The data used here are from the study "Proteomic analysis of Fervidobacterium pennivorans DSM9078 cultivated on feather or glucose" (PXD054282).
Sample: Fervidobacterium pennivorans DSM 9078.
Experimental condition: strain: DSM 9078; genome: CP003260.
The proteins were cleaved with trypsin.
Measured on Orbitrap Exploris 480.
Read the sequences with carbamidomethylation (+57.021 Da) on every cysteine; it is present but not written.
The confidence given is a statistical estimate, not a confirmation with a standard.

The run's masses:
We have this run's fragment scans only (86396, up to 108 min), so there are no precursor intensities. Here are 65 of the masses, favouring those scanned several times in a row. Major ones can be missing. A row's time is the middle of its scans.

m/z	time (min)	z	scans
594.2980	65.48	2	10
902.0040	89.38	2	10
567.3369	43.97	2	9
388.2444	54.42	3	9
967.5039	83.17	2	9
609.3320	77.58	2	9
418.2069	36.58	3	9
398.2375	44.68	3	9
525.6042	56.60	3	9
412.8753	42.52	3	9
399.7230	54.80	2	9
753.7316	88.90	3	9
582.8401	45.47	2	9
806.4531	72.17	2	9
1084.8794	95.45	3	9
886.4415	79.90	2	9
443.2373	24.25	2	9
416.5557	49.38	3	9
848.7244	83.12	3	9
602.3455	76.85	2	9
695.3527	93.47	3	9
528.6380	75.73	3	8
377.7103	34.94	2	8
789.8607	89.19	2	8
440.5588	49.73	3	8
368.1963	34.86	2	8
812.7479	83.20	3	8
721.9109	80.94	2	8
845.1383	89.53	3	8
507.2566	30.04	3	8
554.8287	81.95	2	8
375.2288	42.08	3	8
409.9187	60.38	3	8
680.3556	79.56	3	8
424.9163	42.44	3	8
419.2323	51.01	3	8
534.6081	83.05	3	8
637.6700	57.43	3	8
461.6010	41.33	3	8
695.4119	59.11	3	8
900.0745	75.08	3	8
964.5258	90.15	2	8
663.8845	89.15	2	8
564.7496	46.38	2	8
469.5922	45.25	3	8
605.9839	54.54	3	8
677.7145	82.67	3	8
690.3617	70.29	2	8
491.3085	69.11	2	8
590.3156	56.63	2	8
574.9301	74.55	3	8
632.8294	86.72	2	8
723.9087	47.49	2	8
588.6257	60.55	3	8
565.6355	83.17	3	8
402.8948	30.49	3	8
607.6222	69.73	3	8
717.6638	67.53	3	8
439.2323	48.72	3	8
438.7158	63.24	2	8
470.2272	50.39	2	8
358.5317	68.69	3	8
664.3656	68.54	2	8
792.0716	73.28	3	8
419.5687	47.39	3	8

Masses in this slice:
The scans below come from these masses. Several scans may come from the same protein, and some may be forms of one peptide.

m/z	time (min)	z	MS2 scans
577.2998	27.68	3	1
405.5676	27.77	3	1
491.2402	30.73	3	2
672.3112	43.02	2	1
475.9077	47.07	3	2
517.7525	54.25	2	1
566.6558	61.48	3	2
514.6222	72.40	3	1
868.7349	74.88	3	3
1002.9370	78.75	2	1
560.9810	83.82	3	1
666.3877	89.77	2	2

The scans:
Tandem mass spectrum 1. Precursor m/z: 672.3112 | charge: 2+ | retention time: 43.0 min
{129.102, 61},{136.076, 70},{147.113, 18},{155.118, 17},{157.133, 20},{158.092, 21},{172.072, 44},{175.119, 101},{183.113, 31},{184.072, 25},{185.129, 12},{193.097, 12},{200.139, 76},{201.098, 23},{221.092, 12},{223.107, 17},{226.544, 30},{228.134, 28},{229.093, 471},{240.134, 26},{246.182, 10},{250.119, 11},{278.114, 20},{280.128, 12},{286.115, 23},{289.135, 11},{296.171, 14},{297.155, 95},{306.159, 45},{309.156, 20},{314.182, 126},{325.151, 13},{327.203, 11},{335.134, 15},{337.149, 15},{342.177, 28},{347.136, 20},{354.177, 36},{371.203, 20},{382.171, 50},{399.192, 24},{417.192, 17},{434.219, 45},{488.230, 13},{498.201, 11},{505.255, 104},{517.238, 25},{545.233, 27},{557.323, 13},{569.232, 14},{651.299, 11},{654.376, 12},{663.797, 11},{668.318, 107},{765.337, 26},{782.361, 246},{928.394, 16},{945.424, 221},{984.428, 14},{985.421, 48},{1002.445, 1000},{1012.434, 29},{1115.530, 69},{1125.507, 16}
Identified fragments: 175.119 [y1], 306.159 [y2], 434.219 [y3], 505.255 [y4], 668.318 [y5], 782.361 [y6], 945.424 [y7], 1002.445 [y8], 1115.530 [y9], 229.093 [b3], 342.177 [b4], 158.092 [y1-NH3], 289.135 [y2-NH3], 417.192 [y3-NH3], 488.230 [y4-NH3], 765.337 [y6-NH3], 928.394 [y7-NH3], 985.421 [y8-NH3], 325.151 [b4-NH3], 382.171 [b5-NH3], 545.233 [b6-NH3], 201.098 [a3], 314.182 [a4], 663.797 [parent-NH3 2+], 172.072 [internal GN], 193.097 [internal GY-CO], 200.139 [internal NI-CO], 221.092 [internal GY], 228.134 [internal NI], 250.119 [internal YN-CO], 278.114 [internal YN], 335.134 [internal GYN], 498.201 [internal GYNY], 136.076 [immonium Y]
Plausible peptides:
1) GGNIGYNYAQMR: very strong, 99%

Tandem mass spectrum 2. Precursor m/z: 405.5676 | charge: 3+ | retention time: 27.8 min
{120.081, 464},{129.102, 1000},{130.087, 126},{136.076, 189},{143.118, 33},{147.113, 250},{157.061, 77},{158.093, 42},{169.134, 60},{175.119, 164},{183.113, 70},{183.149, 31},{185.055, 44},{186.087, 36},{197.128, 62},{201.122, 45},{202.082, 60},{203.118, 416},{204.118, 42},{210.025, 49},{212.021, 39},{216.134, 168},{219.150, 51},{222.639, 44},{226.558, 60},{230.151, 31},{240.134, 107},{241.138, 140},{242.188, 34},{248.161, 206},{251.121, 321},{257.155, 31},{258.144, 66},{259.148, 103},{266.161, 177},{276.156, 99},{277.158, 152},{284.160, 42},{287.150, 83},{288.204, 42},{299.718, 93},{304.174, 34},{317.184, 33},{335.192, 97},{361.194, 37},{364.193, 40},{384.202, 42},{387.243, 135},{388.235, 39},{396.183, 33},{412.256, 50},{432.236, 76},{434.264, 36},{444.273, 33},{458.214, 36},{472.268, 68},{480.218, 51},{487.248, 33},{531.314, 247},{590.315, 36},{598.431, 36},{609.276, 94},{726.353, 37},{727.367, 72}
Identified fragments: 147.113 [y1], 248.161 [y2], 590.315 [y5], 727.367 [y6], 364.193 [y6 2+], 242.188 [b2], 129.102 [y1-H2O], 130.087 [y1-NH3], 230.151 [y2-H2O], 287.150 [y5-NH3 2+], 120.081 [immonium F]
Plausible peptides:
1) LKFVHLNDTK: very strong, 98%

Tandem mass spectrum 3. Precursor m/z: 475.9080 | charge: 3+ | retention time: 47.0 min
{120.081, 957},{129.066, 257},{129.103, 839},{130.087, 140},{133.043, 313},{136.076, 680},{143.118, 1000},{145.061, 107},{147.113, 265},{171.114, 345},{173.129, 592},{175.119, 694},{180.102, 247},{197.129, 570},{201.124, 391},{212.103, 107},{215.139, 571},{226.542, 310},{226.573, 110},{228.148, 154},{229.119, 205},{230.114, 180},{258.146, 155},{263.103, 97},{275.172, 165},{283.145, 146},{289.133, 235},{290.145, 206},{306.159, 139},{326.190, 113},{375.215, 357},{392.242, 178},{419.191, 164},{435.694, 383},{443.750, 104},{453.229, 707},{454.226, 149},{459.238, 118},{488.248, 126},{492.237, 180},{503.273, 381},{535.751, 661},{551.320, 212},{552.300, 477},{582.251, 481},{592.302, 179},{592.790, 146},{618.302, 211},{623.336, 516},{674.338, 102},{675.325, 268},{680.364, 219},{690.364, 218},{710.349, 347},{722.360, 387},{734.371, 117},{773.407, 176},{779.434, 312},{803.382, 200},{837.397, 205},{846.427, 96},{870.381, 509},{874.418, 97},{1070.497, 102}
Identified fragments: 175.119 [y1], 290.145 [y2], 419.191 [y3], 582.251 [y4], 710.349 [y5], 870.381 [y6], 435.694 [y6 2+], 492.237 [y7 2+], 1070.497 [y8], 535.751 [y8 2+], 592.302 [y9 2+], 215.139 [a2], 133.043 [immonium C(cam)], 136.076 [immonium Y]
Plausible peptides:
1) EIISLCKYEDR: very strong, 99%

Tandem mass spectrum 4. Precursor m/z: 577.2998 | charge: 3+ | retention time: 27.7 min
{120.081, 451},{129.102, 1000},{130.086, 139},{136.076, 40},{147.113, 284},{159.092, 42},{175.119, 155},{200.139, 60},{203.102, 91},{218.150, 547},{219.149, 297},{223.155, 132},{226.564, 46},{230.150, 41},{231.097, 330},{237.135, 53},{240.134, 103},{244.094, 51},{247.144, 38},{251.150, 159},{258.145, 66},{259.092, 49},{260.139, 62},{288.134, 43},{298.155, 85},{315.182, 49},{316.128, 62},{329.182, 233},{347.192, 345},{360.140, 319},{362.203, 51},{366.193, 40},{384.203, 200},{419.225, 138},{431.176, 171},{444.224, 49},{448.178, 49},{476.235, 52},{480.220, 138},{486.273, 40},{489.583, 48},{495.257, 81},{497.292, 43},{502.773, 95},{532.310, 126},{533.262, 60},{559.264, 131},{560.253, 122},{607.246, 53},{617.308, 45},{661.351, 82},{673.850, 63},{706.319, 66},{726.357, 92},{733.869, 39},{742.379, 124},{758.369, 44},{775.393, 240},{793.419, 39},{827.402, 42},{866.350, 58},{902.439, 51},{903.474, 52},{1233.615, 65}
Identified fragments: 147.113 [y1], 362.203 [y3], 419.225 [y4], 532.310 [y5], 661.351 [y6], 775.393 [y7], 502.773 [y9 2+], 1233.615 [y11], 617.308 [y11 2+], 673.850 [y12 2+], 742.379 [y13 2+], 495.257 [y13 3+], 247.144 [b2], 384.203 [b3], 497.292 [b4], 726.357 [b6], 827.402 [b7], 129.102 [y1-H2O], 130.086 [y1-NH3], 258.145 [y2-NH3], 758.369 [y7-NH3], 733.869 [y13-NH3 2+], 366.193 [b3-H2O], 219.149 [a2], 480.220 [internal HLND], 120.081 [immonium F]
Plausible peptides:
1) FVHLNDTKNELGSQK: very strong, 99%

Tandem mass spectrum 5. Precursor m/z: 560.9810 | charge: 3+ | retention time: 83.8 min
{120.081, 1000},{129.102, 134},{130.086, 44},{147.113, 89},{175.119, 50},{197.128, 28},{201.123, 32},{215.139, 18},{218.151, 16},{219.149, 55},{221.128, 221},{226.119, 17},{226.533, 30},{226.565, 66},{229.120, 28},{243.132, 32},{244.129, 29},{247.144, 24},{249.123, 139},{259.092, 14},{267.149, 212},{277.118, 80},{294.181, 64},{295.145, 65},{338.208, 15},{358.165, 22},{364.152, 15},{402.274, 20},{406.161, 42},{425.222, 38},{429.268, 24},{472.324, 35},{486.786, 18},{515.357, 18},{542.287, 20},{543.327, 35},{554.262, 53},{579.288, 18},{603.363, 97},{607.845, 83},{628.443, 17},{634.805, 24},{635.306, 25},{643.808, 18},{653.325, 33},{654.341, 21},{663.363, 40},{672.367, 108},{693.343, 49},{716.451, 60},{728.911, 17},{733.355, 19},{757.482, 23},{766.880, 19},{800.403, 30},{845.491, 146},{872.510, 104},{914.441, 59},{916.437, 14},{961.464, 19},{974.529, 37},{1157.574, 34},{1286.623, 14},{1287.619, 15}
Identified fragments: 175.119 [y1], 429.268 [y7 2+], 486.786 [y8 2+], 543.327 [y9 2+], 607.845 [y10 2+], 672.367 [y11 2+], 728.911 [y12 2+], 338.208 [b3], 663.363 [y11-H2O 2+], 197.128 [a2]
Plausible peptides:
1) (pyro)-QLLEEIDREVGIKR: moderate, 70%
2) (pyro)-QLIEEIDREVGIKR: very weak, 20%
The I/L forms fit the peaks equally well.
Likely also present: TFDELIALAK/2 at m/z 560.82, with 147.113 [y1], 218.151 [y2], 249.123 [b2], 364.152 [b3], 402.274 [y4], 515.357 [y5], 628.443 [y6], 757.482 [y7], 872.510 [y8]

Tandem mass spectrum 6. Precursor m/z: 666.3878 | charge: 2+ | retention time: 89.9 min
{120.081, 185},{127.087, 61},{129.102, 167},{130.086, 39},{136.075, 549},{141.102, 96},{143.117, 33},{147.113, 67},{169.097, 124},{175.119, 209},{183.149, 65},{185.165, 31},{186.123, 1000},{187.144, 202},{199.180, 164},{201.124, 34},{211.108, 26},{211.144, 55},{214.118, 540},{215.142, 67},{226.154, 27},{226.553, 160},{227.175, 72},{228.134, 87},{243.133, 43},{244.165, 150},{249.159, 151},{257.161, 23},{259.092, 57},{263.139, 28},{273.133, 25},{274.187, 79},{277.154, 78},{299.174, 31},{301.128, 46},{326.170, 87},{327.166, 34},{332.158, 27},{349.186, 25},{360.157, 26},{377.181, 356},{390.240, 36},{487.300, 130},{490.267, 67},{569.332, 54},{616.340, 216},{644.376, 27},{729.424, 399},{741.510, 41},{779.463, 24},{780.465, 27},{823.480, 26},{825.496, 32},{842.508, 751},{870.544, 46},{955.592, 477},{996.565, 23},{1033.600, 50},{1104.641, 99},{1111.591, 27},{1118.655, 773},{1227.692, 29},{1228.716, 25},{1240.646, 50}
Identified fragments: 175.119 [y1], 274.187 [y2], 487.300 [y4], 616.340 [y5], 729.424 [y6], 842.508 [y7], 955.592 [y8], 1118.655 [y9], 214.118 [b2], 377.181 [b3], 490.267 [b4], 257.161 [y2-NH3], 360.157 [b3-NH3], 186.123 [a2], 349.186 [a3], 199.180 [internal IL-CO], 227.175 [internal IL], 243.133 [internal LE], 249.159 [internal YI-CO], 263.139 [internal VY], 277.154 [internal YI], 390.240 [internal YIL], 136.075 [immonium Y]
Plausible peptides:
1) NVYILLENVVR: very strong, 99%

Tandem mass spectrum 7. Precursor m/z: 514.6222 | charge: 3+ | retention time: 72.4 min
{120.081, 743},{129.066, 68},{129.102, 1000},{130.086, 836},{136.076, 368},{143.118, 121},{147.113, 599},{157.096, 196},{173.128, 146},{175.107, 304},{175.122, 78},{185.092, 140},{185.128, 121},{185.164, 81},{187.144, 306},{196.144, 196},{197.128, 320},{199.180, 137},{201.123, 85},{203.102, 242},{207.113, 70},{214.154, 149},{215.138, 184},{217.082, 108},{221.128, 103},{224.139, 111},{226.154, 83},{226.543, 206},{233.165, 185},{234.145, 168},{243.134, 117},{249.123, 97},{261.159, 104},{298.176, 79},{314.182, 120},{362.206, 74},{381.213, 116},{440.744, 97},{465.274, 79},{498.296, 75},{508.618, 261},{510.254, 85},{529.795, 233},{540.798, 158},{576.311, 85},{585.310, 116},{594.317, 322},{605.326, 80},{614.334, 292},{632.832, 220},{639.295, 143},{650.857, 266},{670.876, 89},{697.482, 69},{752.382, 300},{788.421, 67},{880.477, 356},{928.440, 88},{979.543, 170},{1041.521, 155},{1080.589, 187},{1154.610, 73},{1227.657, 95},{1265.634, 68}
Identified fragments: 147.113 [y1], 465.274 [y8 2+], 529.795 [y9 2+], 594.317 [y10 2+], 650.857 [y11 2+], 129.102 [y1-H2O], 130.086 [y1-NH3], 585.310 [y10-H2O 2+], 224.139 [b2-H2O], 1265.634 [b11-NH3], 632.832 [b11-H2O 2+], 214.154 [a2], 508.618 [parent-H2O 3+]
Plausible peptides:
1) QLLEEIDREVGIK: moderate, 70%
2) QLIEEIDREVGIK: very weak, 20%
The I/L forms fit the peaks equally well.
Likely also present: TTIFTVKLEEFSK/3 at m/z 514.95, with 203.102 [b2], 234.145 [y2], 381.213 [y3], 510.254 [y4], 639.295 [y5], 752.382 [y6], 880.477 [y7], 979.543 [y8], 1080.589 [y9], 1227.657 [y10]

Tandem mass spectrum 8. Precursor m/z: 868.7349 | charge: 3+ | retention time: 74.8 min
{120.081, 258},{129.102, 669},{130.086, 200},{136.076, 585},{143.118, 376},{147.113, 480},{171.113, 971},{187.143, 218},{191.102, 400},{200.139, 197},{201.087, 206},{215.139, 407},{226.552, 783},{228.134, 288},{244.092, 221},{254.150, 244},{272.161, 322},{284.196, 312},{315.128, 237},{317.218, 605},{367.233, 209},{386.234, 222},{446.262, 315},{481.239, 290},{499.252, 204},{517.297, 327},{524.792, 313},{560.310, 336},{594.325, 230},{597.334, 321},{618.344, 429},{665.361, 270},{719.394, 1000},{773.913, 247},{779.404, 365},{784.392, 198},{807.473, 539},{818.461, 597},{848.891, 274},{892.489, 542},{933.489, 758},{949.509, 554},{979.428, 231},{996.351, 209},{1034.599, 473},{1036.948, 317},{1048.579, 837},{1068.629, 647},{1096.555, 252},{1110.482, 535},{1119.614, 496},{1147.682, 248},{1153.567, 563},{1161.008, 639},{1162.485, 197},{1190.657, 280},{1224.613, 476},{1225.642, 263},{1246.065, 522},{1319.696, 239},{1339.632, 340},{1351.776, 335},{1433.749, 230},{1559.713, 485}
Identified fragments: 147.113 [y1], 317.218 [y3], 446.262 [y4], 517.297 [y5], 618.344 [y6], 719.394 [y7], 818.461 [y8], 933.489 [y9], 1096.555 [y10], 1153.567 [y11], 1224.613 [y12], 1339.632 [y13], 1559.713 [y15], 848.891 [y16 2+], 979.428 [y18 2+], 1036.948 [y19 2+], 1110.482 [y20 2+], 1161.008 [y21 2+], 1246.065 [y23 2+], 171.113 [b2], 284.196 [b3], 129.102 [y1-H2O], 130.086 [y1-NH3], 367.233 [b4-H2O], 143.118 [a2], 187.143 [internal LT-CO], 201.087 [internal AE], 215.139 [internal LT], 244.092 [internal DAG], 254.150 [internal GLT-H2O], 272.161 [internal GLT], 120.081 [immonium F], 136.076 [immonium Y]
Plausible peptides:
1) IGLTFDTCHGYDAGYDVTTAEGIK: very strong, 99%

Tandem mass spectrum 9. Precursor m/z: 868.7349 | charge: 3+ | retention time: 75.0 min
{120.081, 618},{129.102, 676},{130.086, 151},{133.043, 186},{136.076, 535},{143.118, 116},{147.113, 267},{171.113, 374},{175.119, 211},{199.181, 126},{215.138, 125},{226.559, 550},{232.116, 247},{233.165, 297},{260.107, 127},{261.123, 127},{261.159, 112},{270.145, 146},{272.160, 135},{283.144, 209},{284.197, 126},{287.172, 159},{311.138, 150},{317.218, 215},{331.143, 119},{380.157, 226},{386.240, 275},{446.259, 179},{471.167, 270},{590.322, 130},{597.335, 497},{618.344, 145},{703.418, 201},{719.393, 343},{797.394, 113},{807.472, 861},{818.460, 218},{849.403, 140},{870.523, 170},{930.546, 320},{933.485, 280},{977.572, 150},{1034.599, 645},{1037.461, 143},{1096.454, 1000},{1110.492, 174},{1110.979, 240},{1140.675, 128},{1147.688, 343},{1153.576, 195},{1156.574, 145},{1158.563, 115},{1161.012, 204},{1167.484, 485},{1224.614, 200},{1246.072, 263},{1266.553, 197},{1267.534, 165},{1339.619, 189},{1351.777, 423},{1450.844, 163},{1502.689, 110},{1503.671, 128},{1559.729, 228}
The same precursor as scan 8 and at about the same time. Recurring here: scan 8's y9, y11, y12, y13, y15, y20 2+, y21 2+ and y23 2+.
Identified fragments: 147.113 [y1], 317.218 [y3], 446.259 [y4], 618.344 [y6], 719.393 [y7], 818.460 [y8], 933.485 [y9], 1153.576 [y11], 1224.614 [y12], 1339.619 [y13], 1502.689 [y14], 1559.729 [y15], 1110.492 [y20 2+], 1161.012 [y21 2+], 1246.072 [y23 2+], 171.113 [b2], 284.197 [b3], 129.102 [y1-H2O], 130.086 [y1-NH3], 143.118 [a2], 272.160 [internal GLT], 120.081 [immonium F], 133.043 [immonium C(cam)], 136.076 [immonium Y]
Plausible peptides:
1) IGLTFDTCHGYDAGYDVTTAEGIK: very strong, 99%

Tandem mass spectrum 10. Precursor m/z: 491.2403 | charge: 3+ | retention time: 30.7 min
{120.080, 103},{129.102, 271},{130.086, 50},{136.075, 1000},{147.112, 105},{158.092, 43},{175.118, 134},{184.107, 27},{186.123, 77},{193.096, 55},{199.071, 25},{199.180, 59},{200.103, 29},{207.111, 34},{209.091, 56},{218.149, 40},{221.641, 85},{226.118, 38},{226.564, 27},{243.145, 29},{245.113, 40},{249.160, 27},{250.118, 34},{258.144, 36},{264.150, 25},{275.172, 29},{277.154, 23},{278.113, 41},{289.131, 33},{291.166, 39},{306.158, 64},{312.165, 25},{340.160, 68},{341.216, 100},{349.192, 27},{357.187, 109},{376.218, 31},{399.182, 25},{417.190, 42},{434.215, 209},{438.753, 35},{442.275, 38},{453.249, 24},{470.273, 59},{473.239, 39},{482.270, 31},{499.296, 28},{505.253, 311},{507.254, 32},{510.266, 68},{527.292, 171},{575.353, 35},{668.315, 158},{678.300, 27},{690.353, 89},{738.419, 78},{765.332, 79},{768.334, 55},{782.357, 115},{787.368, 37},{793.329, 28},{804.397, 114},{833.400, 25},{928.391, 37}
Against scan 1, this peptide measures about 128.09 Da heavier. Recurring here: scan 1's y1, y2, y3, y4, y5 and y6. Shifted by that mass: scan 1's b3 to 357.187 (b4 here), b4 to 470.273 (b5 here).
Identified fragments: 175.118 [y1], 306.158 [y2], 434.215 [y3], 505.253 [y4], 668.315 [y5], 782.357 [y6], 186.123 [b2], 243.145 [b3], 357.187 [b4], 470.273 [b5], 527.292 [b6], 264.150 [b6 2+], 690.353 [b7], 804.397 [b8], 158.092 [y1-NH3], 289.131 [y2-NH3], 417.190 [y3-NH3], 765.332 [y6-NH3], 928.391 [y7-NH3], 226.118 [b3-NH3], 340.160 [b4-NH3], 453.249 [b5-NH3], 510.266 [b6-NH3], 787.368 [b8-NH3], 442.275 [a5], 499.296 [a6], 200.103 [internal AQ], 250.118 [internal YN-CO], 278.113 [internal YN], 136.075 [immonium Y]
Plausible peptides:
1) KGGNIGYNYAQMR: very strong, 99%

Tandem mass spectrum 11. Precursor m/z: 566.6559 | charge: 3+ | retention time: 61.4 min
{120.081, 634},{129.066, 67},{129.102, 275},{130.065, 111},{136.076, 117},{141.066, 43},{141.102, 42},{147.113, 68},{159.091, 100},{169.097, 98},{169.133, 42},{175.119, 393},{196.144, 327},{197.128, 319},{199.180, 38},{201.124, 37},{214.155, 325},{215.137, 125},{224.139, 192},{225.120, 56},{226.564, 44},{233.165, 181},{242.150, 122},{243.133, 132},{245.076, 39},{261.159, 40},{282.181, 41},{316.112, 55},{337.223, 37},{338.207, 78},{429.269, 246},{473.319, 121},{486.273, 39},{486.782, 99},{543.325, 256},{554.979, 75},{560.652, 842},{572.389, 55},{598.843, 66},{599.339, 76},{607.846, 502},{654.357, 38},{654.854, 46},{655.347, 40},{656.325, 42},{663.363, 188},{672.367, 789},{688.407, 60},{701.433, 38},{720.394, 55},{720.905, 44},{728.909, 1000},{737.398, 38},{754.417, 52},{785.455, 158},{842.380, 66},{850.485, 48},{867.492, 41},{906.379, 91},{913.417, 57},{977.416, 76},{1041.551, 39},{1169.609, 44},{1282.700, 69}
Identified fragments: 175.119 [y1], 473.319 [y4], 572.389 [y5], 701.433 [y6], 429.269 [y7 2+], 486.782 [y8 2+], 543.325 [y9 2+], 607.846 [y10 2+], 672.367 [y11 2+], 728.909 [y12 2+], 486.273 [y12 3+], 785.455 [y13 2+], 242.150 [b2], 598.843 [y10-H2O 2+], 599.339 [y10-NH3 2+], 663.363 [y11-H2O 2+], 720.394 [y12-NH3 2+], 224.139 [b2-H2O], 225.120 [b2-NH3], 337.223 [b3-H2O], 338.207 [b3-NH3], 214.155 [a2], 560.652 [parent-H2O 3+], 215.137 [internal LE-CO], 243.133 [internal LE]
Plausible peptides:
1) QLLEEIDREVGIKR: moderate, 75%
2) QLIEEIDREVGIKR: very weak, 25%
The I/L forms fit the peaks equally well.

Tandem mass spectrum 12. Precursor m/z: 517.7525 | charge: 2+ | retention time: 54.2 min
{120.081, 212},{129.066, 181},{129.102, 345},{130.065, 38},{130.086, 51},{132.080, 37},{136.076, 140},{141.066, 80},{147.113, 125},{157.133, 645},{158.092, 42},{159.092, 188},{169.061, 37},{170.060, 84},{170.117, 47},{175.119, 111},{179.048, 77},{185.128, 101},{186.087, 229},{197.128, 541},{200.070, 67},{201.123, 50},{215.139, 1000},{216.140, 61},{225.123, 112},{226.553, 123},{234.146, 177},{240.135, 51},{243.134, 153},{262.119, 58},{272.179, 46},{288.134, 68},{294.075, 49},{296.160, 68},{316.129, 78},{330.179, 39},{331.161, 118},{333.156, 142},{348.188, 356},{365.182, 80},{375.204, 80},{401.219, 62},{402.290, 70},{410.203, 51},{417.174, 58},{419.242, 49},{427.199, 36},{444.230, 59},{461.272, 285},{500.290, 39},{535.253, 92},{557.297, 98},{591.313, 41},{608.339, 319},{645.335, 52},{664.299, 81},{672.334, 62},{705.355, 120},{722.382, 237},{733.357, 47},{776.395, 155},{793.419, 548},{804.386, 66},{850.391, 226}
Identified fragments: 179.048 [y1], 294.075 [y2], 535.253 [y4], 664.299 [y5], 185.128 [b2], 417.174 [y6-NH3 2+], 157.133 [a2], 159.092 [immonium W]
Plausible peptides:
1) AIWEKIDC: very strong, 98%
Likely also present: EIANFLNSK/2 at m/z 518.28, with 147.113 [y1], 234.146 [y2], 243.134 [b2], 348.188 [y3], 461.272 [y4], 608.339 [y5], 722.382 [y6], 793.419 [y7]

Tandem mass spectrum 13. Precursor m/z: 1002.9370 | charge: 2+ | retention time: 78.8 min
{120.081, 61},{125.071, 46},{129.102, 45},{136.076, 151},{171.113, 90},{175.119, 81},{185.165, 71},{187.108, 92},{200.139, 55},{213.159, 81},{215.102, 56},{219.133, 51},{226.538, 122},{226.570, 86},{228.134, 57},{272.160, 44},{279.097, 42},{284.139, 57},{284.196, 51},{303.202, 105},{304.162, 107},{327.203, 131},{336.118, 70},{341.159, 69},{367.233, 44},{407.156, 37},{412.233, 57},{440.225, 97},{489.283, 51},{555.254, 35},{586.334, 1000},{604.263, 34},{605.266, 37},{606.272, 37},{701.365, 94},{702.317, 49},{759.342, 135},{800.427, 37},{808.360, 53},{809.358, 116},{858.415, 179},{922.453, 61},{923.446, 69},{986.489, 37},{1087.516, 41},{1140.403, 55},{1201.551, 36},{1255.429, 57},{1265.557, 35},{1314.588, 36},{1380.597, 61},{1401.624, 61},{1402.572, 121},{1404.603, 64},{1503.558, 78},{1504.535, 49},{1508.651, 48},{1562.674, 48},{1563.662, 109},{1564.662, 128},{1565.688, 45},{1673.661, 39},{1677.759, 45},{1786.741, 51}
Relative to scan 8, the neutral mass is about 599.32 Da lighter. Recurring here: scan 8's b2 and b3. Shifted by that mass: scan 8's y8 to 219.133 (y2 here).
Identified fragments: 219.133 [y2], 171.113 [b2], 284.196 [b3], 1265.557 [b11], 1380.597 [b12], 1508.651 [b14], 1786.741 [b16], 367.233 [b4-H2O], 120.081 [immonium F], 136.076 [immonium Y]
Plausible peptides:
1) IGLTFDTCHGYDAGYDVT: moderate, 80%

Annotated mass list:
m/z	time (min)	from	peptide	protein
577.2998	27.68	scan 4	FVHLNDTKNELGSQK	nfo
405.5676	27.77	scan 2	LKFVHLNDTK	nfo
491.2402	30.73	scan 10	KGGNIGYNYAQMR	nfo
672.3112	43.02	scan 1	GGNIGYNYAQMR	nfo
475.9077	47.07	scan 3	EIISLCKYEDR	nfo
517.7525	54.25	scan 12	AIWEKIDC	nfo
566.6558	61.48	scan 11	QLLEEIDREVGIKR (I or L uncertain)	nfo
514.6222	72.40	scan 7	QLLEEIDREVGIK (I or L uncertain)	nfo
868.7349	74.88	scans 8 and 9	IGLTFDTCHGYDAGYDVTTAEGIK	nfo
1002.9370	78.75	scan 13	IGLTFDTCHGYDAGYDVT (uncertain)	nfo, if the peptide is right
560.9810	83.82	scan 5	(pyro)-QLLEEIDREVGIKR (I or L uncertain)	nfo
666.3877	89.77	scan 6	NVYILLENVVR	nfo

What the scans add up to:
- Scans 1, 2, 3, 4, 5, 6, 7, 8, 9, 10, 11 and 12: 10 peptides of Probable endonuclease 4 (nfo, H9UCY9). These scans cover residues 143-232 and 281-288 of its 288 residues. Scan 13 may belong here too.